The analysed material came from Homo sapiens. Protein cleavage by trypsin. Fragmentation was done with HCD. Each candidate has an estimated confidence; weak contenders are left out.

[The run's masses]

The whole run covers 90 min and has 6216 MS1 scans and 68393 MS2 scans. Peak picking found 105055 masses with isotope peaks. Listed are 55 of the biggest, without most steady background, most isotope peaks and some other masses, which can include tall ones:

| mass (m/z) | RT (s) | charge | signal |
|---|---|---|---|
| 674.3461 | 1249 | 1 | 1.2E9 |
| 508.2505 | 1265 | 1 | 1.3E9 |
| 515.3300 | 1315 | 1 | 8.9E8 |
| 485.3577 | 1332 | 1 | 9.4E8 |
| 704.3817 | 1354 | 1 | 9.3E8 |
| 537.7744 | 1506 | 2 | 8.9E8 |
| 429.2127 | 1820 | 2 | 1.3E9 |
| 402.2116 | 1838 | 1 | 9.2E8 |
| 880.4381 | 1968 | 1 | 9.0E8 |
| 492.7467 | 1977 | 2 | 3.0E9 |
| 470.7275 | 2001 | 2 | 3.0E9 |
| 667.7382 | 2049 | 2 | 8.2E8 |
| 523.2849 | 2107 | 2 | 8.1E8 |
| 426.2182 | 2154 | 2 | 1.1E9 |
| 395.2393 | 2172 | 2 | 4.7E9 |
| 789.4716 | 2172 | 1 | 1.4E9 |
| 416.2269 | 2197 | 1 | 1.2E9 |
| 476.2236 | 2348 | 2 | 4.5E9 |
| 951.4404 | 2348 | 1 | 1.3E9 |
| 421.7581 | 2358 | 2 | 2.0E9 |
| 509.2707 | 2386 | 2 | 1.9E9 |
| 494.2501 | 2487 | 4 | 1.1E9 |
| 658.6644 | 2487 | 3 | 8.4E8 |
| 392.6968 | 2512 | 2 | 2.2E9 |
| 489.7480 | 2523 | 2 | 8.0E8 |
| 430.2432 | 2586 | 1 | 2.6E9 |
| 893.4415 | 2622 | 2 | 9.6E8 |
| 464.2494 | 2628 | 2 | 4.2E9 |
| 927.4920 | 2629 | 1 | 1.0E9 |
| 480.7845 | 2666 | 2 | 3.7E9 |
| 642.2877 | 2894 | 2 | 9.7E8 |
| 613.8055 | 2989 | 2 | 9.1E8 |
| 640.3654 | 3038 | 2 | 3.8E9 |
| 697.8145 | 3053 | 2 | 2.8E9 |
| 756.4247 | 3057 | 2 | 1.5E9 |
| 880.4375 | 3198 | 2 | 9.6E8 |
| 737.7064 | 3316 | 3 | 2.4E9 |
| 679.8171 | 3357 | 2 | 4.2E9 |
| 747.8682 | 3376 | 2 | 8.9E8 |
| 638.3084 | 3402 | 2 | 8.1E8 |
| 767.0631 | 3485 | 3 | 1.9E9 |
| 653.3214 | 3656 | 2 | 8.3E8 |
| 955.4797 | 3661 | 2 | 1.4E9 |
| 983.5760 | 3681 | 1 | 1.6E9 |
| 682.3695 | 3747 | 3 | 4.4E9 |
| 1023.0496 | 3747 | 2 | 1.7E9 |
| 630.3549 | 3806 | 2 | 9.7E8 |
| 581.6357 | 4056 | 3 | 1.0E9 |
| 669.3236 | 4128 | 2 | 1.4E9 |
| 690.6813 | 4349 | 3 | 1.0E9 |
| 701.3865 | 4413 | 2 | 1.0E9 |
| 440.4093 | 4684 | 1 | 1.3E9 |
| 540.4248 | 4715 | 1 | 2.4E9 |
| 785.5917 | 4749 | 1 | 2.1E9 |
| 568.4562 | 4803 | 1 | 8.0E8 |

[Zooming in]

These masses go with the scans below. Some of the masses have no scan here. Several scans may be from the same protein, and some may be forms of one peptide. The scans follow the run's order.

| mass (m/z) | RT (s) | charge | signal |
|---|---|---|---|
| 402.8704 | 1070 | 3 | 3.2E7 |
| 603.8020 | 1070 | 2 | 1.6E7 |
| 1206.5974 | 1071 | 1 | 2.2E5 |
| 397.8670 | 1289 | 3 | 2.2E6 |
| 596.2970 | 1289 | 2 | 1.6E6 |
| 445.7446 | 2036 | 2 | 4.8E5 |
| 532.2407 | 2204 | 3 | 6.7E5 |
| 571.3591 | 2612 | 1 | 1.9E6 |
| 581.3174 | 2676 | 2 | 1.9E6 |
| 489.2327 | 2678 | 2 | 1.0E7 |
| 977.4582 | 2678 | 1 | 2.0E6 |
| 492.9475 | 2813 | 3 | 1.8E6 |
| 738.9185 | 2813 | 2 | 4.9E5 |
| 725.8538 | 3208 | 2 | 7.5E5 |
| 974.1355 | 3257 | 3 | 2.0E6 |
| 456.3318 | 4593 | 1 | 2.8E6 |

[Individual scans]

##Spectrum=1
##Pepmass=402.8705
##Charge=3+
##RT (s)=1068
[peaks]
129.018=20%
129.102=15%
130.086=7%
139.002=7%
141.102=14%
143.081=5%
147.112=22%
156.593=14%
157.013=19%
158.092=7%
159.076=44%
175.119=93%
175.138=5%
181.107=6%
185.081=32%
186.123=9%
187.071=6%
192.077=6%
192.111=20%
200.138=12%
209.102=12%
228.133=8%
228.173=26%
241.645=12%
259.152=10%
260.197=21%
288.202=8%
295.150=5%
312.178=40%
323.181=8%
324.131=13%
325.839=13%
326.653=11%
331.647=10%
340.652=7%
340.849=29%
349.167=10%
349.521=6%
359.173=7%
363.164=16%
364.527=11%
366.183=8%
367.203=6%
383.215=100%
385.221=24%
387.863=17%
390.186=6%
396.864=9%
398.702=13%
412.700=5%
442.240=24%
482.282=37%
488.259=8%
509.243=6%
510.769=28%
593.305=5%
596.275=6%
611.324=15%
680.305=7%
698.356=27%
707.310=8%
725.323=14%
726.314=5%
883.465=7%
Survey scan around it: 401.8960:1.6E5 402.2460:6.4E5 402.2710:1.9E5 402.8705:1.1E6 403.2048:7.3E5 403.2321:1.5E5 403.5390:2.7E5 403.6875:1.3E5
Ion assignments: {"175.119": "y1", "312.178": "y2", "156.593": "y2++", "383.215": "y3", "192.111": "y3++", "482.282": "y4", "241.645": "y4++", "611.324": "y5", "698.356": "y6", "883.465": "y7", "442.240": "y7++", "510.769": "y8++", "340.849": "y8+++", "364.527": "y9+++", "187.071": "b2", "324.131": "b3", "509.243": "b4", "596.275": "b5", "725.323": "b6", "363.164": "b6++", "412.700": "b7++", "158.092": "y1-NH3", "295.150": "y2-NH3", "366.183": "y3-NH3", "707.310": "b6-H2O", "159.076": "a2", "396.864": "prec-H2O+++", "181.107": "AH-CO internal", "209.102": "AH internal", "323.181": "HK[+57.0215] internal"}
Proposed peptide: DAHK[+57.0215]SEVAHR - 0.90

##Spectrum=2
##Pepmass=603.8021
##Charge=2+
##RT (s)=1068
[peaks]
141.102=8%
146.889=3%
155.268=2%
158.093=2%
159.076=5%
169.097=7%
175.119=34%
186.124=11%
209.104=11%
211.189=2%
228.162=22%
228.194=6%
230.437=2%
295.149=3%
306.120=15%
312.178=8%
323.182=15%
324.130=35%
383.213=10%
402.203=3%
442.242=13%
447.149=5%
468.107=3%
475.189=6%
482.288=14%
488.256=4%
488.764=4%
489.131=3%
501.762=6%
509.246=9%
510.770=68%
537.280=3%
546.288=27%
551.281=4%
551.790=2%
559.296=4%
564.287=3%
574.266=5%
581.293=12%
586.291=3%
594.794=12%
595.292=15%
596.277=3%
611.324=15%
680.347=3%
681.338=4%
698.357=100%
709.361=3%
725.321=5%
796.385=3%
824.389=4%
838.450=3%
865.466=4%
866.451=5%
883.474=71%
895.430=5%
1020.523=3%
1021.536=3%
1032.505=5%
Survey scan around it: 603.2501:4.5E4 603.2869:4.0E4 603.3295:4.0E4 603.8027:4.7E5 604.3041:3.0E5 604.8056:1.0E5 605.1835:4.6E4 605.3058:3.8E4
Same neutral mass as scan 1, in a different charge state and at about the same time. The peaks in common include that scan's y2, y3, y4, y5, y6, y7, y7++ and y8++.
Ion assignments: {"175.119": "y1", "312.178": "y2", "383.213": "y3", "482.288": "y4", "611.324": "y5", "698.357": "y6", "883.474": "y7", "442.242": "y7++", "510.770": "y8++", "546.288": "y9++", "324.130": "b3", "509.246": "b4", "596.277": "b5", "725.321": "b6", "824.389": "b7", "895.430": "b8", "158.093": "y1-NH3", "295.149": "y2-NH3", "680.347": "y6-H2O", "681.338": "y6-NH3", "865.466": "y7-H2O", "866.451": "y7-NH3", "501.762": "y8-H2O++", "537.280": "y9-H2O++", "306.120": "b3-H2O", "159.076": "a2", "594.794": "prec-H2O++", "595.292": "prec-NH3++", "209.104": "AH internal", "323.182": "HK[+57.0215] internal"}
Proposed peptide: DAHK[+57.0215]SEVAHR - 0.90

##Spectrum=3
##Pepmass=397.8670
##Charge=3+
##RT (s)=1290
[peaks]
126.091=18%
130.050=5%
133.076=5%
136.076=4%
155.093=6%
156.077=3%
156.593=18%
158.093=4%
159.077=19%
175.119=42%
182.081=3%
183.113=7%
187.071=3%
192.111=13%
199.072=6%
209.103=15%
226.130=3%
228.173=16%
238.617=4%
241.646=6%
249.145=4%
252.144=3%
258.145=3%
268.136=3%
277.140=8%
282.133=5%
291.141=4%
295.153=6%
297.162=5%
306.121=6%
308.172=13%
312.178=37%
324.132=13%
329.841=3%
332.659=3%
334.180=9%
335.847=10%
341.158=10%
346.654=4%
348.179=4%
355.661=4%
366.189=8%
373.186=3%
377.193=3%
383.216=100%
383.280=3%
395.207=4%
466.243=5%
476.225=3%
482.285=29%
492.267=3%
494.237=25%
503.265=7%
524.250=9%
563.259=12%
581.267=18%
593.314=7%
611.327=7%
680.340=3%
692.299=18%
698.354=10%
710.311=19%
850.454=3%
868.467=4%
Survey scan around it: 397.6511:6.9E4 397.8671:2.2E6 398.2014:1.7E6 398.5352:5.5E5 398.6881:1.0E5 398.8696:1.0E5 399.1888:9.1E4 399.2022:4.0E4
Against scan 2, this peptide measures about 15.01 Da lighter. The peaks in common include scan 2's b3, y1, y2, y3, y4, y5 and y6. Moved by the same mass, divided by the ion's charge: that scan's b4 to 494.237, b5 to 581.267, b6 to 710.311, y7 to 868.467, y8++ to 503.265.
Ion assignments: {"175.119": "y1", "312.178": "y2", "156.593": "y2++", "383.216": "y3", "192.111": "y3++", "482.285": "y4", "241.646": "y4++", "611.327": "y5", "698.354": "y6", "868.467": "y7", "503.265": "y8++", "335.847": "y8+++", "187.071": "b2", "324.132": "b3", "494.237": "b4", "581.267": "b5", "291.141": "b5++", "710.311": "b6", "355.661": "b6++", "158.093": "y1-NH3", "295.153": "y2-NH3", "366.189": "y3-NH3", "593.314": "y5-H2O", "297.162": "y5-H2O++", "850.454": "y7-H2O", "306.121": "b3-H2O", "476.225": "b4-H2O", "238.617": "b4-H2O++", "563.259": "b5-H2O", "282.133": "b5-H2O++", "692.299": "b6-H2O", "346.654": "b6-H2O++", "159.077": "a2", "466.243": "a4", "209.103": "AH internal", "258.145": "K[+42.0106]S internal", "308.172": "HK[+42.0106] internal", "377.193": "HK[+42.0106]S-H2O internal", "395.207": "HK[+42.0106]S internal", "524.250": "HK[+42.0106]SE internal", "126.091": "immonium K(ac)-NH3"}
Proposed peptide: DAHK[+42.0106]SEVAHR - 0.90

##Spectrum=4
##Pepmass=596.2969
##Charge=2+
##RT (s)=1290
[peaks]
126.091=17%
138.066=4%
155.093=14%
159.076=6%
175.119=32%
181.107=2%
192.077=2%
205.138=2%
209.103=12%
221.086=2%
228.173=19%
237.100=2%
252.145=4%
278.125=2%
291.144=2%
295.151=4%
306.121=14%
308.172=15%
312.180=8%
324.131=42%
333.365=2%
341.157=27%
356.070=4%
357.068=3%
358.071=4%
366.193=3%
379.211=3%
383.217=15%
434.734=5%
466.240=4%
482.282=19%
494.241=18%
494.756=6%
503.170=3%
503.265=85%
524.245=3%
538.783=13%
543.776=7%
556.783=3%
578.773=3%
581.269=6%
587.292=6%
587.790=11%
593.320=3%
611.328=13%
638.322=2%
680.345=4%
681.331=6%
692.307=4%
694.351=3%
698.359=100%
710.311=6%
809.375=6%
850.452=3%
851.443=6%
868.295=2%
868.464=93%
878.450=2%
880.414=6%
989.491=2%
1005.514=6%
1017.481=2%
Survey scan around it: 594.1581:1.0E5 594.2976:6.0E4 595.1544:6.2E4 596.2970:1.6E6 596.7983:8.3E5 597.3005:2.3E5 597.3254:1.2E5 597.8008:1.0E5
The same neutral mass as scan 3, in a different charge state and at about the same time. The peaks in common include that scan's y1, y2, y3, y4, y5, y6, y7 and y8++.
Ion assignments: {"175.119": "y1", "312.180": "y2", "383.217": "y3", "482.282": "y4", "611.328": "y5", "698.359": "y6", "868.464": "y7", "434.734": "y7++", "1005.514": "y8", "503.265": "y8++", "538.783": "y9++", "324.131": "b3", "494.241": "b4", "581.269": "b5", "710.311": "b6", "809.375": "b7", "880.414": "b8", "1017.481": "b9", "295.151": "y2-NH3", "366.193": "y3-NH3", "593.320": "y5-H2O", "680.345": "y6-H2O", "681.331": "y6-NH3", "850.452": "y7-H2O", "851.443": "y7-NH3", "494.756": "y8-NH3++", "306.121": "b3-H2O", "692.307": "b6-H2O", "159.076": "a2", "466.240": "a4", "587.292": "prec-H2O++", "587.790": "prec-NH3++", "181.107": "AH-CO internal", "209.103": "AH internal", "308.172": "HK[+42.0106] internal", "379.211": "AHK[+42.0106] internal", "524.245": "HK[+42.0106]SE internal", "126.091": "immonium K(ac)-NH3"}
Proposed peptide: DAHK[+42.0106]SEVAHR - 0.90

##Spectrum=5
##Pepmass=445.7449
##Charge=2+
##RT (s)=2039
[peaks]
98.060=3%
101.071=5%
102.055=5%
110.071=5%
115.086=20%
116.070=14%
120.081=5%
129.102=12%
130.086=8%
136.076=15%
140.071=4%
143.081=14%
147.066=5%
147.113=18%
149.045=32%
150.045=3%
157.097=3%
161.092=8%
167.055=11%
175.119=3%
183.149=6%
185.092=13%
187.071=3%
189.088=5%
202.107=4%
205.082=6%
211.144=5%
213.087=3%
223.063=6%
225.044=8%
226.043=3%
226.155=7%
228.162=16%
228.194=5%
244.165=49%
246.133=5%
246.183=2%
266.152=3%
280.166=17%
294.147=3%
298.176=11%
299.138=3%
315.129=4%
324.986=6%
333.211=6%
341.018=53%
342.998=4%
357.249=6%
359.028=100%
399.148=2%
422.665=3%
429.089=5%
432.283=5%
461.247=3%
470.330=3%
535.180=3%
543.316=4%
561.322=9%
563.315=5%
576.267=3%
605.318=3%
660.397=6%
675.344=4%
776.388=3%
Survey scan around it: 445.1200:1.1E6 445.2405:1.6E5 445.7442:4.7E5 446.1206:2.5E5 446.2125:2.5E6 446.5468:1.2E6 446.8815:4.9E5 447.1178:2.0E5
Ion assignments: {"147.113": "y1", "246.183": "y2", "333.211": "y3", "432.283": "y4", "561.322": "y5", "660.397": "y6", "129.102": "y1-H2O", "130.086": "y1-NH3", "543.316": "y5-H2O", "213.087": "b2-H2O", "102.055": "a1"}
Proposed peptide: ETVEVSVK - 0.90

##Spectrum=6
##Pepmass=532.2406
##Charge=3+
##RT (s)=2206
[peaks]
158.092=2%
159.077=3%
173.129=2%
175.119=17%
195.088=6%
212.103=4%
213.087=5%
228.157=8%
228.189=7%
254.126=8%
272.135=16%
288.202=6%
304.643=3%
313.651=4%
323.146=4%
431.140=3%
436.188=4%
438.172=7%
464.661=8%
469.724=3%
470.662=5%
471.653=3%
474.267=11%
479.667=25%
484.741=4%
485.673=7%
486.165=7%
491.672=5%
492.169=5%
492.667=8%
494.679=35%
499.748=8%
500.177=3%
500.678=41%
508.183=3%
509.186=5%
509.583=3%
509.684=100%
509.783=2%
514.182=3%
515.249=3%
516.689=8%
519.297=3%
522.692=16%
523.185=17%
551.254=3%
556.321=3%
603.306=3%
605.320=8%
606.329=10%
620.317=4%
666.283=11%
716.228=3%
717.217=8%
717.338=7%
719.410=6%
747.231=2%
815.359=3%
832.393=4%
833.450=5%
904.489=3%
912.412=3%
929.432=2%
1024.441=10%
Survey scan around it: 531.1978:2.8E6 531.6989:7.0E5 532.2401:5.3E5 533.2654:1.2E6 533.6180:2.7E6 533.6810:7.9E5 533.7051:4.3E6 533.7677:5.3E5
Ion assignments: {"175.119": "y1", "288.202": "y2", "474.267": "y4", "603.306": "y5", "929.432": "y8", "195.088": "b2", "323.146": "b3", "438.172": "b4", "551.254": "b5", "666.283": "b6", "158.092": "y1-NH3", "815.359": "y7-NH3", "912.412": "y8-NH3"}
Proposed peptide: GHQDLDPDNEGELR - 0.99

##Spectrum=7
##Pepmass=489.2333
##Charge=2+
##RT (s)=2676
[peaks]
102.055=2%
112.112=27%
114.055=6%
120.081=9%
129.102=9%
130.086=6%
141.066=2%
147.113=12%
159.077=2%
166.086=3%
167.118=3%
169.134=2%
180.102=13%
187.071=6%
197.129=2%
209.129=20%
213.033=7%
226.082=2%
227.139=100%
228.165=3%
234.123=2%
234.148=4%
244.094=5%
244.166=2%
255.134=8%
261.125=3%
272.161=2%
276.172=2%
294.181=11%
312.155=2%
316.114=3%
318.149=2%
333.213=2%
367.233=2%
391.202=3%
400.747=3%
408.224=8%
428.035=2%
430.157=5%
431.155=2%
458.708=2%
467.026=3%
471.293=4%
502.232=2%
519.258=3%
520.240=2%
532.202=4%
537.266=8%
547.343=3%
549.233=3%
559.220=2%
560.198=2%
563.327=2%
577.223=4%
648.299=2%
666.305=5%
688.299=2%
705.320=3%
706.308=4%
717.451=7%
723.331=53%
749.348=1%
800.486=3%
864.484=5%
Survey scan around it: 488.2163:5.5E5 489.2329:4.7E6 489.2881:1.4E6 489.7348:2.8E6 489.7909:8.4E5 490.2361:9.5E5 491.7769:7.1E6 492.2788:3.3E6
Ion assignments: {"147.113": "y1", "294.181": "y2", "408.224": "y3", "537.266": "y4", "666.305": "y5", "723.331": "y6", "255.134": "b2", "312.155": "b3", "129.102": "y1-H2O", "130.086": "y1-NH3", "276.172": "y2-H2O", "391.202": "y3-NH3", "519.258": "y4-H2O", "520.240": "y4-NH3", "648.299": "y5-H2O", "705.320": "y6-H2O", "706.308": "y6-NH3", "114.055": "a1", "227.139": "a2", "159.077": "GE-CO internal", "187.071": "GE internal", "226.082": "EN-H2O internal", "244.094": "EN internal", "316.114": "GEE internal", "430.157": "GEEN internal", "102.055": "immonium E", "120.081": "immonium F"}
Proposed peptide: [+26.0157]-DLGEENFK - 0.85

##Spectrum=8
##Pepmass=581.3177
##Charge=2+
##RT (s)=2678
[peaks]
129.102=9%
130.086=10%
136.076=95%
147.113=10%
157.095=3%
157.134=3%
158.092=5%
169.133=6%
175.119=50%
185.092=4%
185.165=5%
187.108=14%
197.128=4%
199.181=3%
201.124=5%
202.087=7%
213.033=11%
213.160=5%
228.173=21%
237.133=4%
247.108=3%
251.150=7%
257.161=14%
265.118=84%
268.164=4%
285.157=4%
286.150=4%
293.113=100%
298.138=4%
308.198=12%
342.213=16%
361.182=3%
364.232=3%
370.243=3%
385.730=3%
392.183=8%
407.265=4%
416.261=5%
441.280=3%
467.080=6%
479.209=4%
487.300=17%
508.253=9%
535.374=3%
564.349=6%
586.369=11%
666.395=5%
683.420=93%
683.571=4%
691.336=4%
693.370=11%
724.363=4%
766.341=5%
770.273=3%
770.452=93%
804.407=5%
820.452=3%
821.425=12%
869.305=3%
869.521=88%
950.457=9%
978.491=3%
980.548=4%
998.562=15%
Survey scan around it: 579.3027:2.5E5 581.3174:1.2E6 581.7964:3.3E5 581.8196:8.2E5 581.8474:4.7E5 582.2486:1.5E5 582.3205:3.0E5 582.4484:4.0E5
Ion assignments: {"175.119": "y1", "416.261": "y3", "487.300": "y4", "586.369": "y5", "683.420": "y6", "342.213": "y6++", "770.452": "y7", "385.730": "y7++", "869.521": "y8", "998.562": "y9", "293.113": "b2", "392.183": "b3", "479.209": "b4", "158.092": "y1-NH3", "286.150": "y2-NH3", "666.395": "y6-NH3", "980.548": "y9-H2O", "265.118": "a2", "157.095": "SP-CO internal", "169.133": "PV-CO internal", "185.092": "SP internal", "187.108": "VS internal", "197.128": "PV internal", "268.164": "PVA internal", "136.076": "immonium Y"}
Proposed peptide: YEVSPVALQR - 0.99

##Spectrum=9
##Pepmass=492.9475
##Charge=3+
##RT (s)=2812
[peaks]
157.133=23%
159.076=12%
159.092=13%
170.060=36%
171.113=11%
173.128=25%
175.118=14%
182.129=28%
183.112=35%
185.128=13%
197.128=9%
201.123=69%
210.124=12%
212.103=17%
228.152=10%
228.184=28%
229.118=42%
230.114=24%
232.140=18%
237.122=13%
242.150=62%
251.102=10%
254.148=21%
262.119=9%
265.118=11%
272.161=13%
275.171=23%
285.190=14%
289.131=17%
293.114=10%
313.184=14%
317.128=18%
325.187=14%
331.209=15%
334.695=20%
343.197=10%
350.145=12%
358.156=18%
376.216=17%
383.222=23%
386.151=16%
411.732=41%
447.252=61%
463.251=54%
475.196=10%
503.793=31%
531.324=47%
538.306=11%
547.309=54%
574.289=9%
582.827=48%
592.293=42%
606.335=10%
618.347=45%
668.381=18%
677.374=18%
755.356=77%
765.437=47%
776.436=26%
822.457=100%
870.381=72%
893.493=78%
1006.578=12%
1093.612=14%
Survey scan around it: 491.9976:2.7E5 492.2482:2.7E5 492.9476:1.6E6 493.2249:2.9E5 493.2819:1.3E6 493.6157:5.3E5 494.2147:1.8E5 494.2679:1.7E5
Ion assignments: {"175.118": "y1", "232.140": "y2", "331.209": "y3", "531.324": "y5", "668.381": "y6", "334.695": "y6++", "765.437": "y7", "383.222": "y7++", "822.457": "y8", "411.732": "y8++", "893.493": "y9", "447.252": "y9++", "1006.578": "y10", "503.793": "y10++", "1093.612": "y11", "547.309": "y11++", "582.827": "y12++", "618.347": "y13++", "242.150": "b3", "313.184": "b4", "538.306": "y11-H2O++", "285.190": "a4", "157.133": "LA-CO internal", "159.076": "AS internal", "171.113": "GL internal", "173.128": "SL-CO internal", "183.112": "SL-H2O internal", "185.128": "LA internal", "201.123": "SL internal", "212.103": "AAS-H2O internal", "230.114": "AAS internal", "254.148": "ASL-H2O internal", "272.161": "ASL internal", "343.197": "LAAS internal"}
Proposed peptide: AGLAASLAGPHSIVGR - 0.99

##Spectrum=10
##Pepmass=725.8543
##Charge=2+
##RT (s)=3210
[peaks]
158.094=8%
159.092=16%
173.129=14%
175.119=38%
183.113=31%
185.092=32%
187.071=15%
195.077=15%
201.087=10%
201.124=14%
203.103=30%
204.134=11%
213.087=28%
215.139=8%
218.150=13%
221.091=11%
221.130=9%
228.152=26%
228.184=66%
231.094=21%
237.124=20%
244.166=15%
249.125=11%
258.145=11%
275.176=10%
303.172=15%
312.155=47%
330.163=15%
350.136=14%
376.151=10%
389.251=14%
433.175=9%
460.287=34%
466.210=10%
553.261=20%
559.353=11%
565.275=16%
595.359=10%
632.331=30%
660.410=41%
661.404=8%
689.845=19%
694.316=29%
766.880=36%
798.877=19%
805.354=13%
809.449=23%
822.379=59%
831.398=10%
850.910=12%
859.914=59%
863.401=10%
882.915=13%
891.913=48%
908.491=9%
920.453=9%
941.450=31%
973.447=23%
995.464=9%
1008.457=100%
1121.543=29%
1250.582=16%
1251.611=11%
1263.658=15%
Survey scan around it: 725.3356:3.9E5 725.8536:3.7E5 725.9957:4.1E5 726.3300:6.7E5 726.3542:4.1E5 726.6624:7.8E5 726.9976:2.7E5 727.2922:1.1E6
Ion assignments: {"175.119": "y1", "466.210": "y3", "565.275": "y4", "694.316": "y5", "822.379": "y6", "1008.457": "y7", "1121.543": "y8", "1250.582": "y9", "201.124": "b2", "330.163": "b3", "158.094": "y1-NH3", "805.354": "y6-NH3", "183.113": "b2-H2O", "312.155": "b3-H2O", "173.129": "a2", "159.092": "immonium W"}
Proposed peptide: VTEIWQEVM[+31.9898]QR - 0.90

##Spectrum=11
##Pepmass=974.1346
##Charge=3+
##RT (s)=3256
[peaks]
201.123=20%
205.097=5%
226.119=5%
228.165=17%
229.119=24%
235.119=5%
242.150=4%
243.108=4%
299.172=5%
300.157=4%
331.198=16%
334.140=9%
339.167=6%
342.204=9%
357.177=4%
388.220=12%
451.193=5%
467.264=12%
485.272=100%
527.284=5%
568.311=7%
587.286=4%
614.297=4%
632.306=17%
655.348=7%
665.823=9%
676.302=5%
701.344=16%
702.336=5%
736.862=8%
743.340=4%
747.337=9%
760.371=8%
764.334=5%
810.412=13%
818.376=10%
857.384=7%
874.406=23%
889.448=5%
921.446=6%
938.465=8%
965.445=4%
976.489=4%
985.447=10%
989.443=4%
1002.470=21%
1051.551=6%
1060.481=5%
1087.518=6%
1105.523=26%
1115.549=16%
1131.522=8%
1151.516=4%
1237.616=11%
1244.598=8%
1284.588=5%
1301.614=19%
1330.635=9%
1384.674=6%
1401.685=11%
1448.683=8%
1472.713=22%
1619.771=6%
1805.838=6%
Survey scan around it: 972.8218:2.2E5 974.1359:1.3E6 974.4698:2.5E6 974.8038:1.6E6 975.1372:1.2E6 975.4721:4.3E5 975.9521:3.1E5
Ion assignments: {"331.198": "y3", "388.220": "y4", "485.272": "y5", "632.306": "y6", "760.371": "y7", "874.406": "y8", "1002.470": "y9", "1115.549": "y10", "1244.598": "y11", "1301.614": "y12", "1448.683": "y13", "229.119": "b2", "342.204": "b3", "527.284": "b5", "655.348": "b6", "889.448": "b8", "976.489": "b9", "1105.523": "b10", "1330.635": "b13", "665.823": "b13++", "1401.685": "b14", "701.344": "b14++", "1472.713": "b15", "736.862": "b15++", "1619.771": "b16", "1805.838": "b18", "467.264": "y5-H2O", "568.311": "y6-CH4SO", "614.297": "y6-H2O", "743.340": "y7-NH3", "810.412": "y8-CH4SO", "857.384": "y8-NH3", "938.465": "y9-CH4SO", "985.447": "y9-NH3", "1051.551": "y10-CH4SO", "1237.616": "y12-CH4SO", "1284.588": "y12-NH3", "1087.518": "b10-H2O", "201.123": "a2", "205.097": "FG internal", "226.119": "QP internal", "235.119": "PH internal", "242.150": "LQ internal", "243.108": "QN internal", "299.172": "LGQ internal", "300.157": "GEL internal", "334.140": "FGE internal", "339.167": "PGPS internal", "451.193": "PHSE internal"}
Proposed peptide: DLLGQQPHSEPGAAAFGELQNQM[+15.9949]PGPSK - 0.99

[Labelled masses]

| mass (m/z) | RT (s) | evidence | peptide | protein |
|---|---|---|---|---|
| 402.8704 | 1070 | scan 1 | DAHK[+57.0215]SEVAHR | ALB |
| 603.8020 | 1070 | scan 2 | DAHK[+57.0215]SEVAHR | ALB |
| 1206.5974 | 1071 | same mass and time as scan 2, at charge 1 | DAHK[+57.0215]SEVAHR | ALB |
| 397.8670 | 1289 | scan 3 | DAHK[+42.0106]SEVAHR | ALB |
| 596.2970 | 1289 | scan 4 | DAHK[+42.0106]SEVAHR | ALB |
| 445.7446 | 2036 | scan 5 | ETVEVSVK | SLC39A10 |
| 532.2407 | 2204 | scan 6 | GHQDLDPDNEGELR | SLC39A10 |
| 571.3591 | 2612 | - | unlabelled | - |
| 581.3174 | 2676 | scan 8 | YEVSPVALQR | PTPRN2 |
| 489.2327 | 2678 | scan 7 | [+26.0157]-DLGEENFK | ALB |
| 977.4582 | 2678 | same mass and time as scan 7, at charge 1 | [+26.0157]-DLGEENFK | ALB |
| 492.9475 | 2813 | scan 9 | AGLAASLAGPHSIVGR | SOD3 |
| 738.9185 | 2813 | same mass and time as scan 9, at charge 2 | AGLAASLAGPHSIVGR | SOD3 |
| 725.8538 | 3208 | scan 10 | VTEIWQEVM[+31.9898]QR | SOD3 |
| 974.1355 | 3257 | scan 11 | DLLGQQPHSEPGAAAFGELQNQM[+15.9949]PGPSK | PTPRN2 |
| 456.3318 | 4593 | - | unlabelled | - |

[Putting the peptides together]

- Scans 1, 2, 3, 4 and 7: 2 peptides of Albumin (ALB, P02768). These scans cover residues 25-34 and 37-44 of its 609 residues.
- Scans 5 and 6: 2 peptides of Zinc transporter ZIP10 (SLC39A10, Q9ULF5). These scans cover residues 158-165 and 293-306 of its 831 residues.
- Scans 8 and 11: 2 peptides of Receptor-type tyrosine-protein phosphatase N2 (PTPRN2, Q92932). These scans cover residues 72-81 and 455-482 of its 1015 residues.
- Scans 9 and 10: 2 peptides of Extracellular superoxide dismutase [Cu-Zn] (SOD3, P08294). These scans cover residues 42-52 and 161-176 of its 240 residues.